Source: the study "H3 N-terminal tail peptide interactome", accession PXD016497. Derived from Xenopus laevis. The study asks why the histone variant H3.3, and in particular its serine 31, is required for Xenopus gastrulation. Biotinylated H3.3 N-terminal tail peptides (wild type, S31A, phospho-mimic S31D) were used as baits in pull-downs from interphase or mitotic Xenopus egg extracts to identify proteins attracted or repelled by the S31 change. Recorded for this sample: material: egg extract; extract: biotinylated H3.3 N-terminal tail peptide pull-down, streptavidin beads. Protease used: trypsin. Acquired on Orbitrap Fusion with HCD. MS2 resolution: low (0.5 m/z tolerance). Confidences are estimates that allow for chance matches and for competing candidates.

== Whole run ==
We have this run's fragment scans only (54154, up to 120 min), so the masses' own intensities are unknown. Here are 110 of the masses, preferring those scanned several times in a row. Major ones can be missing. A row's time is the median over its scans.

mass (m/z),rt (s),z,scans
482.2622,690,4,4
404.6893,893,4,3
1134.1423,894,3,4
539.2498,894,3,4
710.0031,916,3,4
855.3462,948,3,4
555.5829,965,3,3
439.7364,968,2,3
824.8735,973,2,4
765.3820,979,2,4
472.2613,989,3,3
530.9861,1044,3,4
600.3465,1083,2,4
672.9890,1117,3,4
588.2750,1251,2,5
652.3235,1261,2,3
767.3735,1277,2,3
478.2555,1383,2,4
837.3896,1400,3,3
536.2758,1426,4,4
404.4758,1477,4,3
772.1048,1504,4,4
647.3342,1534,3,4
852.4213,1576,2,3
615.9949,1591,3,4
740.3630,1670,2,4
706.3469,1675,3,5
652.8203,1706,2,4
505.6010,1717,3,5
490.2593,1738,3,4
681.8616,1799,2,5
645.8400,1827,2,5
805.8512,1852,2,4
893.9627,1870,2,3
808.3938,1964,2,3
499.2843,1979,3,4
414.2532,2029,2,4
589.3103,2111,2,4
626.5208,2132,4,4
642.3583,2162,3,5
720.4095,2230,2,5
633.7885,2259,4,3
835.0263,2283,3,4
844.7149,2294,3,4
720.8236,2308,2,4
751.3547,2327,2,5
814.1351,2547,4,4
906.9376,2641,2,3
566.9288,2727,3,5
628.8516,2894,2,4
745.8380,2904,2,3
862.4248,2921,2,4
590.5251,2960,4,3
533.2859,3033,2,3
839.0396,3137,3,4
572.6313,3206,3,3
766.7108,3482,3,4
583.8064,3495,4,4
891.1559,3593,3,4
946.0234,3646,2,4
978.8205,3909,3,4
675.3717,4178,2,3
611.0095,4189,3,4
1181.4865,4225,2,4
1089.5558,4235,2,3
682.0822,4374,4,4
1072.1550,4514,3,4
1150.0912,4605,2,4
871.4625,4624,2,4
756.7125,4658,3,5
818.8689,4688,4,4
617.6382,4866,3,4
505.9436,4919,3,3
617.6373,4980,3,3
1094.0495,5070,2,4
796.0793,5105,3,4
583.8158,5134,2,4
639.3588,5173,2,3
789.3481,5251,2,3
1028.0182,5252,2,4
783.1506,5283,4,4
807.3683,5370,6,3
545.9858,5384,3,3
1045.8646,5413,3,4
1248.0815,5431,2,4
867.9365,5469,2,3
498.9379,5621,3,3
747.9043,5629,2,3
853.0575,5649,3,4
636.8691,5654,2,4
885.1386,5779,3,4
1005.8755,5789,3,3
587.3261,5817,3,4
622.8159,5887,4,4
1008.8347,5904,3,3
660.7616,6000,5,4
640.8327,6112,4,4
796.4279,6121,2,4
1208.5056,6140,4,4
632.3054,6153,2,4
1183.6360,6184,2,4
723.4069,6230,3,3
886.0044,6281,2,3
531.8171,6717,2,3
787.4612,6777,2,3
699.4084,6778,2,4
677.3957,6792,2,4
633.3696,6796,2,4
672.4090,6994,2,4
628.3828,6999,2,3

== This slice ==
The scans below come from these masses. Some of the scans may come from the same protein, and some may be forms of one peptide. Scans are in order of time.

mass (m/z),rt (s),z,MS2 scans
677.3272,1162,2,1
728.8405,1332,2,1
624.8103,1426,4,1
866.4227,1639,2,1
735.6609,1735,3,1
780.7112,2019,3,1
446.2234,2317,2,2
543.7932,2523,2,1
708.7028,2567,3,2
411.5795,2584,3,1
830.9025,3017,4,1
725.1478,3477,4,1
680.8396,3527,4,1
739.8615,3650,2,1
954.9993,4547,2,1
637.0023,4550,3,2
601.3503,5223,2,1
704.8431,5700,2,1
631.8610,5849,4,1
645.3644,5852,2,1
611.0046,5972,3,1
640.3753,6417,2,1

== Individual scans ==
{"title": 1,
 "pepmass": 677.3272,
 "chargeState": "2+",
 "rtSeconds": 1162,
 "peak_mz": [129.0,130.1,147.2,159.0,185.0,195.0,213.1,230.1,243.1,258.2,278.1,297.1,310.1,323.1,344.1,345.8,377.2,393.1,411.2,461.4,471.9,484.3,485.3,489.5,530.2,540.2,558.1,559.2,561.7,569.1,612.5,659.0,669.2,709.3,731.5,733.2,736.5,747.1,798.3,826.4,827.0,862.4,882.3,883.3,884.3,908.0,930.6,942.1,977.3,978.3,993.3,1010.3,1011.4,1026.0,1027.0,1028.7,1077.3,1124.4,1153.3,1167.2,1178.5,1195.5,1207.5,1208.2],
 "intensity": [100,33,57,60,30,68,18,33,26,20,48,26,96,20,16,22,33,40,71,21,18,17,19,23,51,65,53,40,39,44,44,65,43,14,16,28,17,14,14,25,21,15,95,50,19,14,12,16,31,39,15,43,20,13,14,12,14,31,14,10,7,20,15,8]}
Top candidate: SAANKGEGFDVMK
Confidence: very high, 99%
Lower-ranked matches: n/a
What each peak is:
y1+ +K 147.2
y2+ +M 278.1
y3+ +V 377.2
y8+ 882.3
y9+ +K 1010.3
y10+ +N 1124.4
y11+ +A 1195.5
b2+ +SA 159.0
b3+ +A 230.1
b4+ +N 344.1
b9+ 862.4
b10+ +D 977.3
b12+ +VM 1207.5
y1-H2O+ 129.0
y11-NH3+ 1178.5
y8+ M+1 883.3
y9+ M+1 1011.4

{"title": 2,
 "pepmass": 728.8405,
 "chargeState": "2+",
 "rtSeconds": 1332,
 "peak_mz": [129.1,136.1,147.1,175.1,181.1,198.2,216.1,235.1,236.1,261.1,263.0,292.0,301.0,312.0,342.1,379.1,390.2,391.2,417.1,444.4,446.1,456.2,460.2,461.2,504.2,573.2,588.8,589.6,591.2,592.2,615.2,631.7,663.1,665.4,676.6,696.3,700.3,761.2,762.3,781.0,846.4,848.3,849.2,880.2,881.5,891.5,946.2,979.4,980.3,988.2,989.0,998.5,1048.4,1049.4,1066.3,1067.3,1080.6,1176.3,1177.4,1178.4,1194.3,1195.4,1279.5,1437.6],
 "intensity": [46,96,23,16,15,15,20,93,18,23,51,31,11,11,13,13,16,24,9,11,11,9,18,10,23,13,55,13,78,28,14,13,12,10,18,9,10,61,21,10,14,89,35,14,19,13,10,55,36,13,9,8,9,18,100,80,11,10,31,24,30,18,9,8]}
Top candidate: VYQSMSGISNENK
Confidence: very high, 99%
Lower-ranked matches: n/a
What each peak is:
y1+ +K 147.1
y2+ +N 261.1
y3+ +E 390.2
y4+ +N 504.2
y5+ +S 591.2
y7+ +GI 761.2
y8+ +S 848.3
y9+ +M 979.4
y10+ +S 1066.3
y11+ +Q 1194.3
b2+ +VY 263.0
b3+ +Q 391.2
b6+ +SMS 696.3
y1-H2O+ 129.1
y10-H2O+ 1048.4
b4-H2O+ 460.2
a2+ 235.1
b10-H2O+ or y10-NH3+ 1049.4
immonium Y 136.1
y7+ M+1 762.3
y8+ M+1 849.2
y9+ M+1 980.3
y11+ M+1 1195.4

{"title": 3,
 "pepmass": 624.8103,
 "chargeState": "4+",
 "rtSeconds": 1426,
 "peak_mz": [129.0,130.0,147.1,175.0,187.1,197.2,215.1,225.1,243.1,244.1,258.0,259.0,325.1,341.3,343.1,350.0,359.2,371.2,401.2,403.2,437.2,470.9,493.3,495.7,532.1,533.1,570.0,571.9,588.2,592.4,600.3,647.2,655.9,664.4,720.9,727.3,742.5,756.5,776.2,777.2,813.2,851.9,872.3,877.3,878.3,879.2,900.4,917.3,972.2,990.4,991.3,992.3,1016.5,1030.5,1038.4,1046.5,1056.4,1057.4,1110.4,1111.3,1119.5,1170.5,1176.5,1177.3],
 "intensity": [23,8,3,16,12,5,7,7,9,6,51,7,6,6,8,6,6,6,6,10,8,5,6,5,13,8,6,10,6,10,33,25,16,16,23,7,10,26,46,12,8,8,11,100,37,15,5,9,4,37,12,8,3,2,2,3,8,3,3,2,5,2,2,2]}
Top candidate: RQGGTEDQLAIQGPEDNTARPSR
Confidence: very high, 99%
Lower-ranked matches: n/a
What each peak is:
y1+ +R 175.0
y3+ +PS 359.2
y4++ +R 258.0
y7++ +NTA 401.2
y10++ +PED 571.9
y11++ +G 600.3
y12++ +Q 664.4
y13++ +I 720.9
y14++ +A 756.5
y15++ +L 813.2
y16++ +Q 877.3
y22++ 1170.5
b8+ 872.3
b9++ +L 493.3
b10+ +A 1056.4
y3-H2O+ 341.3
b3-NH3+ 325.1
b7-NH3+ 727.3
a1+ 129.0
a4+ 371.2
b10+ M+1 1057.4

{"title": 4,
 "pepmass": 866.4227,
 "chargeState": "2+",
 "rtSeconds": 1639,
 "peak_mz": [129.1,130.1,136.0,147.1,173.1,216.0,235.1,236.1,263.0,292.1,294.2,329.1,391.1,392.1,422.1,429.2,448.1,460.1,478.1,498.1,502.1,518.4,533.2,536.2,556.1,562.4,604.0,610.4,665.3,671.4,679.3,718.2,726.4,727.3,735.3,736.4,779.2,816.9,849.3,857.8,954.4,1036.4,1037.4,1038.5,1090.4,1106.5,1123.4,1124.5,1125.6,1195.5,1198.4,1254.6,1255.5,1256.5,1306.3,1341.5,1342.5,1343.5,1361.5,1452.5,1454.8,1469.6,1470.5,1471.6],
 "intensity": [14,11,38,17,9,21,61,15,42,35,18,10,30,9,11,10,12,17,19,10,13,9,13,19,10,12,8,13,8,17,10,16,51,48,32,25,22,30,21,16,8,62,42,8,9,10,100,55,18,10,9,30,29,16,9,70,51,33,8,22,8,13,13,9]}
Relative to scan 2, the neutral mass is about 275.16 Da heavier. The peaks in common include that scan's b2+, b3+ and y1+. Moved by the same mass: that scan's y2+ to 536.2 (y4+ here), y3+ to 665.3 (y5+ here), y4+ to 779.2 (y6+ here), y7+ to 1036.4 (y9+ here), y8+ to 1123.4 (y10+ here).
Top candidate: VYQSMSGISNENKFK
Confidence: very high, 99%
Lower-ranked matches: n/a
What each peak is:
y1+ +K 147.1
y2+ +F 294.2
y3+ +K 422.1
y4+ +N 536.2
y5+ +E 665.3
y6+ +N 779.2
y9+ +GIS 1036.4
y10+ +S 1123.4
y10++ 562.4
y11+ +M 1254.6
y12+ +S 1341.5
y12++ 671.4
y13+ +Q 1469.6
y13++ 735.3
y14++ +Y 816.9
b2+ +VY 263.0
b3+ +Q 391.1
b4+ +S 478.1
y10-NH3+ 1106.5
y13-NH3+ 1452.5
y13-H2O++ 726.4
b4-H2O+ 460.1
b6-NH3+ 679.3
a2+ 235.1
y7-NH3+ or b8-NH3+ 849.3
immonium Y 136.0
b3+ M+1 392.1
y9+ M+1 1037.4
y10+ M+1 1124.5
y11+ M+1 1255.5
y12+ M+1 1342.5
y13+ M+1 1470.5

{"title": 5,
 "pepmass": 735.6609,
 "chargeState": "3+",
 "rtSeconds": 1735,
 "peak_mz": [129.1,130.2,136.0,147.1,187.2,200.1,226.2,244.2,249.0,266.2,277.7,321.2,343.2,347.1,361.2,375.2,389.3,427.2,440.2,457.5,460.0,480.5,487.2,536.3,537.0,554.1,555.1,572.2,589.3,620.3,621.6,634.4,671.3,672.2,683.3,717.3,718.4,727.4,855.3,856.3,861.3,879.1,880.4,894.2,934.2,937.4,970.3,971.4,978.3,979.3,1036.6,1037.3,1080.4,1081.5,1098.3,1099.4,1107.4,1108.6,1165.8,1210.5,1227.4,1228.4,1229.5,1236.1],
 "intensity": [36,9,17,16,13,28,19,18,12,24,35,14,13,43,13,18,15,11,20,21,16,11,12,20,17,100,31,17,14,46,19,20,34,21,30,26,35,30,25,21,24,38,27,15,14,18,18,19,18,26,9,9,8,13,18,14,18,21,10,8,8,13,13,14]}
Top candidate: IREDYDSVEQDGDEPGPQR
Confidence: very high, 99%
Lower-ranked matches: n/a
What each peak is:
y5++ 277.7
y6+ +E 683.3
y8+ +GD 855.3
y9+ +D 970.3
y10+ +Q 1098.3
y11+ +E 1227.4
b3++ +IRE 200.1
b7+ 879.1
b8+ +V 978.3
b9+ +E 1107.4
y5-H2O+ 536.3
y11-NH3+ 1210.5
b7-H2O+ 861.3
b7++ or y4-NH3+ 440.2
y5+ or b9++ 554.1
immonium Y 136.0
y10+ M+1 1099.4

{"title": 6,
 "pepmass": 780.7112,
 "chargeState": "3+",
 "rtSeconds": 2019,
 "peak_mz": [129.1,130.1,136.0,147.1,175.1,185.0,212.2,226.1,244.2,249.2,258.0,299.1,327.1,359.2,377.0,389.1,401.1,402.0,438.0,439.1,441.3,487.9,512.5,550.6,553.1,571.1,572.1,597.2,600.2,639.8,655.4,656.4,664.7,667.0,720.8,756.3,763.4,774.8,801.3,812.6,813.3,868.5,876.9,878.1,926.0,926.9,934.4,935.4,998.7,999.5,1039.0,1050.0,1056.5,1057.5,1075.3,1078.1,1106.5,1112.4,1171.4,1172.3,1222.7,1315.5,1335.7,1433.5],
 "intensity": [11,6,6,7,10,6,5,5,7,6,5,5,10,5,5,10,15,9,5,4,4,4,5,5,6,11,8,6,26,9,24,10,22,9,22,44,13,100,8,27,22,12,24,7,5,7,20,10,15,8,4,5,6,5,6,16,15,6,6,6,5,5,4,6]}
Compared with scan 3, the neutral mass is about 156.10 Da lighter. The peaks in common include that scan's y1+, y3+, y12++, y13++, y14++ and y16++.
Top candidate: QGGTEDQLAIQGPEDNTARPSR
Confidence: very high, 99%
Lower-ranked matches: n/a
What each peak is:
y1+ +R 175.1
y3+ +PS 359.2
y7+ 801.3
y12++ 664.7
y13++ +I 720.8
y14++ +A 756.3
y16++ +QL 876.9
y17++ +D 934.4
y20++ +GTE 1078.1
y21++ +G 1106.5
y2-H2O+ 244.2
y12-H2O++ 655.4
b3-NH3+ 226.1
b4-NH3+ 327.1
b6-NH3+ or b11++ 571.1
y11++ or b12++ 600.2
b13-H2O++ or b13-NH3++ 639.8
parent-H2O+++ 774.8

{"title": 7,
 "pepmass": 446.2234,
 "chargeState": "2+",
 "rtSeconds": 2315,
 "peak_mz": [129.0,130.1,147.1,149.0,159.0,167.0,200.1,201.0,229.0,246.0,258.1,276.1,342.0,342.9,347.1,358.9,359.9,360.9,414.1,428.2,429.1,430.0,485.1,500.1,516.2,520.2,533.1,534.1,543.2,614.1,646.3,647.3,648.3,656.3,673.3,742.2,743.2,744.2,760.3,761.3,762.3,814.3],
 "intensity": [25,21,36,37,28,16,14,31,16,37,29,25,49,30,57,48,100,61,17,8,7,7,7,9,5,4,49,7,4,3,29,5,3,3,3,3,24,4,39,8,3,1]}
Top candidate: MNLWAEK
Confidence: very high, 99%
Lower-ranked matches: n/a
What each peak is:
y1+ +K 147.1
y2+ +E 276.1
y3+ +A 347.1
y4+ +W 533.1
y5+ +L 646.3
y6+ +N 760.3
b2+ +MN 246.0
y1-H2O+ 129.0
y4-NH3+ 516.2
y6-NH3+ 743.2
b2-NH3+ 229.0
y2-H2O+ or y4-H2O++ 258.1
immonium W 159.0
y4+ M+1 534.1
y5+ M+1 647.3
y6-NH3+ M+1 744.2
y6+ M+1 761.3

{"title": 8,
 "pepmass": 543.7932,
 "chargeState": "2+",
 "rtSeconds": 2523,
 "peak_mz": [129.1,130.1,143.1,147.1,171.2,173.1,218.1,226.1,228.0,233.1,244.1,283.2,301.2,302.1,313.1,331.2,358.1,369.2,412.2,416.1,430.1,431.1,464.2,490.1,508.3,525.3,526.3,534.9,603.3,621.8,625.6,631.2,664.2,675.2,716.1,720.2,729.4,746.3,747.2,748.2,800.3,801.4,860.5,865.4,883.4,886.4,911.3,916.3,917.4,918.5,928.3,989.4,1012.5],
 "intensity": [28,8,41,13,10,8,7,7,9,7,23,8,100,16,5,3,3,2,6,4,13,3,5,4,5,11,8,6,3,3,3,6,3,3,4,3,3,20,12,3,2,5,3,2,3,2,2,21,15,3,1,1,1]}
Top candidate: GLGLDENGIAK
Confidence: very high, 99%
Lower-ranked matches: n/a
What each peak is:
y1+ +K 147.1
y2+ +A 218.1
y3+ +I 331.2
y6+ +ENG 631.2
y7+ +D 746.3
y8++ +L 430.1
y9+ +G 916.3
b2+ +GL 171.2
b3+ +G 228.0
y1-H2O+ 129.1
y7-NH3+ 729.4
y10-NH3+ 1012.5
a2+ 143.1
parent-H2O++ 534.9
y7+ M+1 747.2
y9+ M+1 917.4

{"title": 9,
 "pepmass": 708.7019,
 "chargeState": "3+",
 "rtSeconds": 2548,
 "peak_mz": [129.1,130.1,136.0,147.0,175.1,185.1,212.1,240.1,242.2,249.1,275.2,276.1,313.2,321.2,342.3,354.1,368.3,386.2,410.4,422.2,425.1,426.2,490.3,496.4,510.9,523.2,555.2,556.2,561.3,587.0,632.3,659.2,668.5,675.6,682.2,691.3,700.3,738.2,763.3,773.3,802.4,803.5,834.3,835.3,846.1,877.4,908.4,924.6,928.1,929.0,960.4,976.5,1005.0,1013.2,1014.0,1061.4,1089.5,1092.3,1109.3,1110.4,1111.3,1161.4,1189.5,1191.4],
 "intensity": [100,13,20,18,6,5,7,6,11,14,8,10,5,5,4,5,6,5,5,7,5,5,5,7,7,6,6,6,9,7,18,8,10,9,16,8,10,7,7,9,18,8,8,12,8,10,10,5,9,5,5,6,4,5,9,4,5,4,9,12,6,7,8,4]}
Top candidate: VGLTHNMEHEDVIQVFKK
Confidence: very high, 99%
Lower-ranked matches: n/a
What each peak is:
y1+ +K 147.0
y2+ +K 275.2
y3+ +F 422.2
y8+ 976.5
y14++ 877.4
y15++ +T 928.1
y17++ +GL 1013.2
b12++ 682.2
b14++ +IQ 802.4
b5-H2O+ 490.3
a3+ 242.2
a2+ or y1-H2O+ 129.1
b11++ or y5-NH3+ 632.3

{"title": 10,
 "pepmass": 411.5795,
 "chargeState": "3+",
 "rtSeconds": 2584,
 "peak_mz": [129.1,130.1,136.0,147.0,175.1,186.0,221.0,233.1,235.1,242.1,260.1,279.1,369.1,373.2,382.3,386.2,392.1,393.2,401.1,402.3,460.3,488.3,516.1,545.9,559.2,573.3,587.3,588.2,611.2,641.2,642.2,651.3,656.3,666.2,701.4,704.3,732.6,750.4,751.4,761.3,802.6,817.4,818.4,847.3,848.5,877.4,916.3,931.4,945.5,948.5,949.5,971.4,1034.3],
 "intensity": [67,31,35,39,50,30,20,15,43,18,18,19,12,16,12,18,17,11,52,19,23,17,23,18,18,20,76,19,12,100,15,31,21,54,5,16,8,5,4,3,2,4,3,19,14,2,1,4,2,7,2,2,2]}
Top candidate: VGKTPVYDLLK
Confidence: very high, 98%
Lower-ranked matches: n/a
What each peak is:
y1+ +K 147.0
y2+ +L 260.1
y3+ +L 373.2
y4+ +D 488.3
y5+ +Y 651.3
y6+ +V 750.4
y7+ +P 847.3
y8+ +T 948.5
b4+ 386.2
y8-NH3+ 931.4
b4-NH3+ 369.1
b5-H2O++ 233.1
a2+ or y1-H2O+ 129.1
b5++ or y2-H2O+ 242.1
immonium Y 136.0
y8+ M+1 949.5

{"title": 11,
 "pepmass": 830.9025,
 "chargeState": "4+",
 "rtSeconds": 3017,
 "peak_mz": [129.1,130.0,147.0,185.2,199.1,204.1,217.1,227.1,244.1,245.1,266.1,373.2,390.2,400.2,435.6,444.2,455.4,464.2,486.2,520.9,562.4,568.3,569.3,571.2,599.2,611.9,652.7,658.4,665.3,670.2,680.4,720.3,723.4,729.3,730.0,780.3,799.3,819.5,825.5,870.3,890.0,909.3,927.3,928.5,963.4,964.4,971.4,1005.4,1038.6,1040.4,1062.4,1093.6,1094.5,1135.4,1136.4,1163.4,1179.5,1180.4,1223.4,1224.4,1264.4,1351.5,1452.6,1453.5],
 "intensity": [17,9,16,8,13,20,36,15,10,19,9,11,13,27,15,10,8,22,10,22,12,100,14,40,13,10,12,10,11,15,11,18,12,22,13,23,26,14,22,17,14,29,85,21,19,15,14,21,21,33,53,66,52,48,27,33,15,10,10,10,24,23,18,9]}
Top candidate: MLLQIHQVPAEHRESGETEPEEDQFSVGK
Confidence: very high, 99%
Lower-ranked matches: n/a
What each peak is:
y1+ +K 147.0
y2+ +G 204.1
y4+ +SV 390.2
y6+ +QF 665.3
y7+ +D 780.3
y8+ +E 909.3
y8++ 455.4
y10+ +PE 1135.4
y10++ 568.3
y11+ +E 1264.4
y21++ 1179.5
b2+ +ML 245.1
b4+ +LQ 486.2
b5+ +I 599.2
b8+ +HQV 963.4
b17+++ 652.7
b19++ +TE 1093.6
y1-H2O+ 129.1
b2-H2O+ 227.1
a2+ 217.1
a5+ 571.2
b8+ M+1 964.4
y10+ M+1 1136.4

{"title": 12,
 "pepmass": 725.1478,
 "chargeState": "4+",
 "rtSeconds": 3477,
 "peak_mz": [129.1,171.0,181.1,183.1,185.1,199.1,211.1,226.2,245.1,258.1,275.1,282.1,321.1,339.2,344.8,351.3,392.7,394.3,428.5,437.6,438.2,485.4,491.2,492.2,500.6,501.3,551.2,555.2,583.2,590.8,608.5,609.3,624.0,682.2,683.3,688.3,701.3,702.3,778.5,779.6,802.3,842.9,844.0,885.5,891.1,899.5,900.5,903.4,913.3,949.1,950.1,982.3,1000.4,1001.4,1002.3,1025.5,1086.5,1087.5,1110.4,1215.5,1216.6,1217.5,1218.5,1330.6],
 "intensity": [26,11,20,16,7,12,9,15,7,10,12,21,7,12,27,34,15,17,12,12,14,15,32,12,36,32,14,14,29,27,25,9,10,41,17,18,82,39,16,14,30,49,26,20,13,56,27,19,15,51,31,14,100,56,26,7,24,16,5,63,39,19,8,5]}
Top candidate: KPLPDHVSIVEPKDEIVPTTPISEQK selected as M+1
Confidence: high, 90%
Lower-ranked matches: n/a
What each peak is:
y2+ +QK 275.1
y4+ +SE 491.2
y6+ +PI 701.3
y6++ 351.3
y7+ +T 802.3
y8+ +T 903.4
y9+ +P 1000.4
y9++ 500.6
b2+ +KP 226.2
b3+ +L 339.2
b5+ +PD 551.2
b6+ +H 688.3
b6++ 344.8
b7++ +V 394.3
b8++ +S 437.6
b10+ +IV 1086.5
b11+ +E 1215.5
b11++ 608.5
b14++ +PKD 778.5
b15++ +E 842.9
b16++ +I 899.5
b17++ +V 949.1
y2-NH3+ 258.1
y9-H2O+ 982.3
b3-H2O+ 321.1
y24+++ or b16-NH3++ 891.1
y4+ M+1 492.2
y6+ M+1 702.3
y9+ M+1 1001.4
b10+ M+1 1087.5
b11+ M+1 1216.6

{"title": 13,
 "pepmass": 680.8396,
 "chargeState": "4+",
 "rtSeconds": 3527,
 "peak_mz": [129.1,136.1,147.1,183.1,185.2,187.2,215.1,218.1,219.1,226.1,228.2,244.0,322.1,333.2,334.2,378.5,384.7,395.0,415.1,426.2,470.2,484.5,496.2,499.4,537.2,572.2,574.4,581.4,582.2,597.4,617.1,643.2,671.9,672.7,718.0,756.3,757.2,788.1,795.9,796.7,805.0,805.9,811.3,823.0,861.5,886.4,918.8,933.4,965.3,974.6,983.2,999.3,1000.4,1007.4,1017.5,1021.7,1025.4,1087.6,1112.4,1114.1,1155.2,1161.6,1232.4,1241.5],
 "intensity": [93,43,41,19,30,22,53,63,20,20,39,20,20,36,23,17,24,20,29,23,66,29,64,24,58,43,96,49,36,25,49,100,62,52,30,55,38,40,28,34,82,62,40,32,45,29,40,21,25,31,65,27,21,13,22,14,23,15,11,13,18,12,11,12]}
Top candidate: INGKDSIEKEHVEEINELFYDAK
Confidence: very high, 99%
Lower-ranked matches: n/a
What each peak is:
y1+ +K 147.1
y2+ +A 218.1
y3+ +D 333.2
y4+ +Y 496.2
y5+ +F 643.2
y5++ 322.1
y6+ +L 756.3
y8+ +NE 999.3
y9+ +I 1112.4
y10+ +E 1241.5
b2+ +IN 228.2
b14++ 805.0
b14+++ 537.2
b15++ +I 861.5
b16++ +N 918.8
b17++ +E 983.2
y1-H2O+ 129.1
b14-H2O++ 795.9
immonium Y 136.1
y8+ M+1 1000.4

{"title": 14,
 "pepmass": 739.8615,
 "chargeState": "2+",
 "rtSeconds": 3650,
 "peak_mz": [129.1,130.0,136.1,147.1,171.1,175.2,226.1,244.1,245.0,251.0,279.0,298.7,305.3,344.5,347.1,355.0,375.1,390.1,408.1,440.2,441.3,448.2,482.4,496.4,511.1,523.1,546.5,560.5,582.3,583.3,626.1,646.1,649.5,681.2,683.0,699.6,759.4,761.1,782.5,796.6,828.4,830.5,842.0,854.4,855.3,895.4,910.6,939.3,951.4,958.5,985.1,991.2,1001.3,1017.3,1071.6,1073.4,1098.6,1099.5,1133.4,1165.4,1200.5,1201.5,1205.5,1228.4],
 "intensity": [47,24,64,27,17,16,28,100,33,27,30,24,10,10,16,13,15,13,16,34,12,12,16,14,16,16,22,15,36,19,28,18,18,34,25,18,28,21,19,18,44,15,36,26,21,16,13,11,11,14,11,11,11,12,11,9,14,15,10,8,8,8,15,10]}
Top candidate: YDEDQFVAAPVPK
Confidence: very high, 99%
Lower-ranked matches: n/a
What each peak is:
y1+ +K 147.1
y2+ +P 244.1
y4+ +PV 440.2
y5+ +A 511.1
y6+ +A 582.3
y7+ +V 681.2
y8+ +F 828.4
y10+ +DQ 1071.6
y11+ +E 1200.5
b2+ +YD 279.0
b3+ +E 408.1
b4+ +D 523.1
y1-H2O+ 129.1
y2-H2O+ 226.1
b3-H2O+ 390.1
a2+ 251.0
y4+ M+1 441.3
y6+ M+1 583.3

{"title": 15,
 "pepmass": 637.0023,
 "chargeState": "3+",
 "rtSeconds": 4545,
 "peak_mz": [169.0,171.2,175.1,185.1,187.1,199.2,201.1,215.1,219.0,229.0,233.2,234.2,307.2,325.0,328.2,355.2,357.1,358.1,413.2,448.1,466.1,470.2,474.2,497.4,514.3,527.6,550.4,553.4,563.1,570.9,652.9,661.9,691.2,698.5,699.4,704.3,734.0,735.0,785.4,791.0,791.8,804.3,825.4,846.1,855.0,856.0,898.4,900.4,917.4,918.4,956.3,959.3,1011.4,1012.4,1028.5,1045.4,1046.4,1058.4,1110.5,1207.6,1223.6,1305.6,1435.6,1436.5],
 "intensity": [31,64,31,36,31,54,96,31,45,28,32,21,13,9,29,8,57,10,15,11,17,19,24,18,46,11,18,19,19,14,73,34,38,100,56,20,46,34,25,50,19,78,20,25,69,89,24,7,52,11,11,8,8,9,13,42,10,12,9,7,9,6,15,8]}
Top candidate: VIDKDGIHDLESIPASSL
Confidence: high, 90%
Lower-ranked matches: n/a
What each peak is:
y2+ +SL 219.0
y5+ +PAS 474.2
b3+ +VID 328.2
b4++ +K 229.0
b9++ 497.4
b12++ +LES 661.9
b13+ +I 1435.6
b16++ +PAS 846.1
y8-H2O+ 785.4
b12-NH3+ 1305.6
b12-H2O++ 652.9
a2+ 185.1
a11+ 1207.6
b13+ M+1 1436.5

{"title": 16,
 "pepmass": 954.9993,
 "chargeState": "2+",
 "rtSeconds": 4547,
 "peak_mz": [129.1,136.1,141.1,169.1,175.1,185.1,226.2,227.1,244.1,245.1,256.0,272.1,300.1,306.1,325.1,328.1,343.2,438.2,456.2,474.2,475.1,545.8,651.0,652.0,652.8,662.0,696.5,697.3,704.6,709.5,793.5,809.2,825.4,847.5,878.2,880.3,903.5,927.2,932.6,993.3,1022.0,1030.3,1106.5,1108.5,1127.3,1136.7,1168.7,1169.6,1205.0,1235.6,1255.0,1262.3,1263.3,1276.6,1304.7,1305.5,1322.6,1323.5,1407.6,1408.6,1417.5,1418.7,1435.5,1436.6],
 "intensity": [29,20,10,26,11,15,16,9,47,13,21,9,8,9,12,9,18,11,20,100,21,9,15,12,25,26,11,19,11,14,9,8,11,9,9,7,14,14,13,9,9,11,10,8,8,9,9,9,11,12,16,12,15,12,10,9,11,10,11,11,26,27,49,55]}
The same neutral mass as scan 15, at another charge and at about the same time. The peaks in common include that scan's b3+, b12++, b13+ and y5+.
Top candidate: VIDKDGIHDLESIPASSL
Confidence: very high, 99%
Lower-ranked matches: n/a
What each peak is:
y3+ +SSL 306.1
y5+ +PA 474.2
y11+ 1168.7
b3+ +VID 328.1
b4+ +K 456.2
b8+ 878.2
b9+ +D 993.3
b10+ +L 1106.5
b11+ +E 1235.6
b12+ +S 1322.6
b12++ 662.0
b13+ +I 1435.5
b4-H2O+ 438.2
b12-H2O+ 1304.7
b13-H2O+ 1417.5
b13-NH3+ 1418.7
b17-H2O++ 880.3
a2+ 185.1
a3+ 300.1
y5+ M+1 475.1
b12+ M+1 1323.5

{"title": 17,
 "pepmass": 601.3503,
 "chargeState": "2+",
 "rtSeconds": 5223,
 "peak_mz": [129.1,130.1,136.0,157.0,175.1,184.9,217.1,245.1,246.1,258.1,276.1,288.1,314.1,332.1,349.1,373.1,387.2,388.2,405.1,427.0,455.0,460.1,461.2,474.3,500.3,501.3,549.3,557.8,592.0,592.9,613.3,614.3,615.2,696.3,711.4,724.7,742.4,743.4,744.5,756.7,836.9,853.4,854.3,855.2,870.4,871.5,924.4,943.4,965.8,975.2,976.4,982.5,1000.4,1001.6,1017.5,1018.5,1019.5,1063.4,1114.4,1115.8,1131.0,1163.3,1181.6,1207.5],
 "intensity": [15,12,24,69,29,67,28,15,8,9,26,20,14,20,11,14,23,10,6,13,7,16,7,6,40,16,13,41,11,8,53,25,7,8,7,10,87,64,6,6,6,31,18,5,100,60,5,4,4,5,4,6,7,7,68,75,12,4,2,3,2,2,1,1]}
Top candidate: SPFQEILVLR
Confidence: very high, 99%
Lower-ranked matches: n/a
What each peak is:
y1+ +R 175.1
y2+ +L 288.1
y3+ +V 387.2
y4+ +L 500.3
y5+ +I 613.3
y6+ +E 742.4
y7+ +Q 870.4
y8+ +F 1017.5
y9++ +P 557.8
b2+ +SP 184.9
b3+ +F 332.1
b4+ +Q 460.1
y7-NH3+ 853.4
y8-NH3+ 1000.4
b3-H2O+ 314.1
a2+ 157.0
parent-H2O++ 592.0
y4+ M+1 501.3
y5+ M+1 614.3
y7-NH3+ M+1 854.3
y7+ M+1 871.5

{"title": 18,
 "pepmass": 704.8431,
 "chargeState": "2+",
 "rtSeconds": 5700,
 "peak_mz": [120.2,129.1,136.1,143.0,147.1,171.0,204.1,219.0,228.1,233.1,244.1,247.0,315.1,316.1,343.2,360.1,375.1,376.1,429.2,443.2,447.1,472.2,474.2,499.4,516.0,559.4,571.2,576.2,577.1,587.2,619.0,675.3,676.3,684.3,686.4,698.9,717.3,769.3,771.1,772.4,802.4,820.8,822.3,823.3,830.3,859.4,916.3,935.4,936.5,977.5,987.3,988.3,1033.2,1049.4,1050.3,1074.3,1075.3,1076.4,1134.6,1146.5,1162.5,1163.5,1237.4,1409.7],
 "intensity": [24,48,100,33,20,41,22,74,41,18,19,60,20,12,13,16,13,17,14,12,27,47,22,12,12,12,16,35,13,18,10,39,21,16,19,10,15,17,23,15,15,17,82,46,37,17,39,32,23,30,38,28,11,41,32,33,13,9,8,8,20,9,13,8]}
Top candidate: DMLNLFVENEGK
Confidence: very high, 99%
Lower-ranked matches: n/a
What each peak is:
y1+ +K 147.1
y2+ +G 204.1
y4+ +NE 447.1
y5+ +E 576.2
y6+ +V 675.3
y7+ +F 822.3
y8+ +L 935.4
y9+ +N 1049.4
y10+ +L 1162.5
b2+ +DM 247.0
b3+ +L 360.1
b4+ +N 474.2
b5+ +L 587.2
y1-H2O+ 129.1
y3-H2O+ 315.1
y4-H2O+ 429.2
b6-NH3+ 717.3
a2+ 219.0
y5+ M+1 577.1
y6+ M+1 676.3
y7+ M+1 823.3
y8+ M+1 936.5
y9+ M+1 1050.3
y10+ M+1 1163.5

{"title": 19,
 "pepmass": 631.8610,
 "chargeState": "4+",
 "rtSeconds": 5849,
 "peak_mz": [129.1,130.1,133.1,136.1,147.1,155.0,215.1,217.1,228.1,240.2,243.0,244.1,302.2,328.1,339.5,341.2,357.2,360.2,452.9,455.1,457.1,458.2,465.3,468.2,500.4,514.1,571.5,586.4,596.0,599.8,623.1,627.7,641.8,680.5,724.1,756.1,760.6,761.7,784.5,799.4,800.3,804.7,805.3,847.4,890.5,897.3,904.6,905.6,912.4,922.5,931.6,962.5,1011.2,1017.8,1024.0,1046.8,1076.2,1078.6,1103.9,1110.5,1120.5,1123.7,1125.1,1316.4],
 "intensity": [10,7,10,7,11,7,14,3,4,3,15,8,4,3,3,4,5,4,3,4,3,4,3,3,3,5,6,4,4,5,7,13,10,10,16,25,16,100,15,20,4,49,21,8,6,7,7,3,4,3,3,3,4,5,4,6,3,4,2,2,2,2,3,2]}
Top candidate: LAAHPLNSRMWAAVFGGGVKLVVK selected as M+3
Confidence: very low, 20%
Lower-ranked matches: SLRTAALSLNLLKVQEADQHSAR selected as M+3, very low, 5%
What each peak is, taking the likeliest candidate:
y1+ +K 147.1
y4+ +LVV 458.2
y5+ +K 586.4
y8+ +GGV 799.4
y13++ 623.1
y21+++ 756.1
b6++ 302.2
b8+ +NS 804.7
b17++ 890.5
y1-H2O+ 129.1
y3-NH3+ 328.1
y8+ M+1 800.3

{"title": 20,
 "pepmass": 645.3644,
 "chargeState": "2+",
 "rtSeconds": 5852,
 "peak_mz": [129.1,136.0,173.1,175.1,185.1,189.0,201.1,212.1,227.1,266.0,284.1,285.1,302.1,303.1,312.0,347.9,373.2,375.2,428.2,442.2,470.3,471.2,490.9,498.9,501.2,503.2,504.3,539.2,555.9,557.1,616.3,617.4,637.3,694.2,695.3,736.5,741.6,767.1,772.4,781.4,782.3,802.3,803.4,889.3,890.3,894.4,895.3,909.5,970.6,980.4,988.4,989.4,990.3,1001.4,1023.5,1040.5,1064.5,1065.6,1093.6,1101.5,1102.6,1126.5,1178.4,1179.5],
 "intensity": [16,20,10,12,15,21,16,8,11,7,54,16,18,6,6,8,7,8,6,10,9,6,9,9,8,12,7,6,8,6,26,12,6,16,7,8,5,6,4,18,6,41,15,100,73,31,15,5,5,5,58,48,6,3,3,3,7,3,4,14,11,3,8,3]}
Top candidate: TSIVSWLQSIR
Confidence: very high, 99%
Lower-ranked matches: n/a
What each peak is:
y1+ +R 175.1
y3+ +SI 375.2
y4+ +Q 503.2
y5+ +L 616.3
y6+ +W 802.3
y7+ +S 889.3
y8+ +V 988.4
y9+ +I 1101.5
b2+ +TS 189.0
b3+ +I 302.1
y8-H2O+ 970.6
b3-H2O+ 284.1
a4+ 373.2
y5+ M+1 617.4
y6+ M+1 803.4
y7+ M+1 890.3
y9+ M+1 1102.6

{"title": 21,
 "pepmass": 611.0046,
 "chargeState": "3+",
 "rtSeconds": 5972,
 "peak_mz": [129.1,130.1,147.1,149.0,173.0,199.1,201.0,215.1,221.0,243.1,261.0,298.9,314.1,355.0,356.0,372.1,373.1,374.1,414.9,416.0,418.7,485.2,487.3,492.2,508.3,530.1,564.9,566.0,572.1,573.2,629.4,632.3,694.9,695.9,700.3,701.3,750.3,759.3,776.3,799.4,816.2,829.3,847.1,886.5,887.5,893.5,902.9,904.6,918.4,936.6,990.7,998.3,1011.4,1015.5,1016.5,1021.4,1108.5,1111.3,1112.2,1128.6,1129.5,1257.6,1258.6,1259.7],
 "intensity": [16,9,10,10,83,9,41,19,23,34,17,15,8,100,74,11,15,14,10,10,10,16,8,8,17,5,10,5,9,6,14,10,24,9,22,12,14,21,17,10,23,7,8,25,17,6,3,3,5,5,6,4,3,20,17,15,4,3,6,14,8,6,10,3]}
Top candidate: SLLEMELESVGIRLNK
Confidence: very high, 99%
Lower-ranked matches: n/a
What each peak is:
y1+ +K 147.1
y2+ +N 261.0
y3+ +L 374.1
y4+ +R 530.1
y6+ +GI 700.3
y7+ +V 799.4
y8+ +S 886.5
y9+ +E 1015.5
y9++ 508.3
y10+ +L 1128.6
y10++ 564.9
y11+ +E 1257.6
y11++ 629.4
y12++ +M 694.9
y13++ +E 759.3
b2+ +SL 201.0
b3+ +L 314.1
y2-H2O+ 243.1
y13-H2O++ 750.3
a2+ 173.0
y14++ or b7+ 816.2
y6+ M+1 701.3
y8+ M+1 887.5
y10+ M+1 1129.5

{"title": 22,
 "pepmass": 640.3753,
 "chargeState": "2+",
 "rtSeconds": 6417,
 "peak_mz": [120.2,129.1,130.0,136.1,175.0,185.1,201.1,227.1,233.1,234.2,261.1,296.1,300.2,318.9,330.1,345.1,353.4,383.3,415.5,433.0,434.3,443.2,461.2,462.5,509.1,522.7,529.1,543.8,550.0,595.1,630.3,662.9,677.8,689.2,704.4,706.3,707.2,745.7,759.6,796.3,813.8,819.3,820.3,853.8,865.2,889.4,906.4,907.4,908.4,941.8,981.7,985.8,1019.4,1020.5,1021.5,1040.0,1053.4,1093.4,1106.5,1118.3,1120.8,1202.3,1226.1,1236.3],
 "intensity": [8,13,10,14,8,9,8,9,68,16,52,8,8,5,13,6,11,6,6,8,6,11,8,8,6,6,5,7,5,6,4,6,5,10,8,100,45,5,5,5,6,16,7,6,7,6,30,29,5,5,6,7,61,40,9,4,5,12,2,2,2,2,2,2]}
Top candidate: FILSLPSFTVR
Confidence: very high, 98%
Lower-ranked matches: n/a
What each peak is:
y1+ +R 175.0
y6+ 706.3
y6++ 353.4
y7+ +L 819.3
y8+ +S 906.4
y9+ +L 1019.4
b2+ +FI 261.1
b4+ +LS 461.2
y5-H2O++ 296.1
y6-NH3+ 689.2
y8-NH3+ 889.4
b4-H2O+ 443.2
a2+ 233.1
y6+ M+1 707.2
y7+ M+1 820.3
y9+ M+1 1020.5

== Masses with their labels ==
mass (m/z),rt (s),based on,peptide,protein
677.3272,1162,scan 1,SAANKGEGFDVMK,drg2.S
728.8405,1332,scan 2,VYQSMSGISNENK,TRPM8 channel-associated factor homolog (A0A1L8GZZ1)
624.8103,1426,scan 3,RQGGTEDQLAIQGPEDNTARPSR,mlf2.S
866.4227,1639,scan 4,VYQSMSGISNENKFK,TRPM8 channel-associated factor homolog (A0A1L8GZZ1)
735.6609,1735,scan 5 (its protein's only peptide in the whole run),IREDYDSVEQDGDEPGPQR,rbm8a-b (rests on one peptide)
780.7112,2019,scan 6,QGGTEDQLAIQGPEDNTARPSR,mlf2.S
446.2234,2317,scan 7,MNLWAEK,TRPM8 channel-associated factor homolog (A0A1L8GZZ1)
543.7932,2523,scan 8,GLGLDENGIAK,ruvbl1
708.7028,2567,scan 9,VGLTHNMEHEDVIQVFKK,drg2.S
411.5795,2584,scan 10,VGKTPVYDLLK,tarbp2
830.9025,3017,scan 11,MLLQIHQVPAEHRESGETEPEEDQFSVGK,tarbp2
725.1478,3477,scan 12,KPLPDHVSIVEPKDEIVPTTPISEQK selected as M+1,rps3-a (or a close relative)
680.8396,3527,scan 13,INGKDSIEKEHVEEINELFYDAK,ruvbl1
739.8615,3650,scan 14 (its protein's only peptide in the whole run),YDEDQFVAAPVPK,Phytanoyl-CoA dioxygenase domain-containing protein 1-like (A0A8J1LI06) (rests on one peptide)
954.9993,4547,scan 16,VIDKDGIHDLESIPASSL,psmb2.L
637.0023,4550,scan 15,VIDKDGIHDLESIPASSL,psmb2.L
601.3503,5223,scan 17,SPFQEILVLR,srm.L
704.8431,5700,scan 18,DMLNLFVENEGK,hspa4.L
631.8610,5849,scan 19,LAAHPLNSRMWAAVFGGGVKLVVK selected as M+3 (only a guess),-
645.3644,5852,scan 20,TSIVSWLQSIR,TRPM8 channel-associated factor homolog (A0A1L8GZZ1)
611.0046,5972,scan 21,SLLEMELESVGIRLNK,drg2.S
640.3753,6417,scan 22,FILSLPSFTVR,psmb2.L

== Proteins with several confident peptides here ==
- Scans 1, 9 and 21: 3 peptides of Developmentally-regulated GTP-binding protein 2 (drg2.S, Q76FS4). These scans cover residues 47-59, 157-172 and 347-364 of its 364 residues.
- Scans 2, 4, 7 and 20: 4 peptides of TRPM8 channel-associated factor homolog (LOC108711268, A0A1L8GZZ1). These scans cover residues 629-639 and 835-856 of its 904 residues.
- Scans 3 and 6: 2 peptides of Uncharacterized protein LOC495425 isoform X1 (mlf2.S, A0A8J0T501). These scans cover residues 238-260 of its 264 residues.
- Scans 8 and 13: 2 peptides of RuvB-like 1 (ruvbl1, Q9DE26). These scans cover residues 23-33 and 419-441 of its 456 residues.
- Scans 10 and 11: 2 peptides of RISC-loading complex subunit tarbp2 (tarbp2, Q6GPZ1). These scans cover residues 41-51 and 212-240 of its 351 residues.
- Scans 15, 16 and 22: 2 peptides of Proteasome subunit beta (psmb2.L, Q6GQ40). These scans cover residues 171-199 of its 199 residues.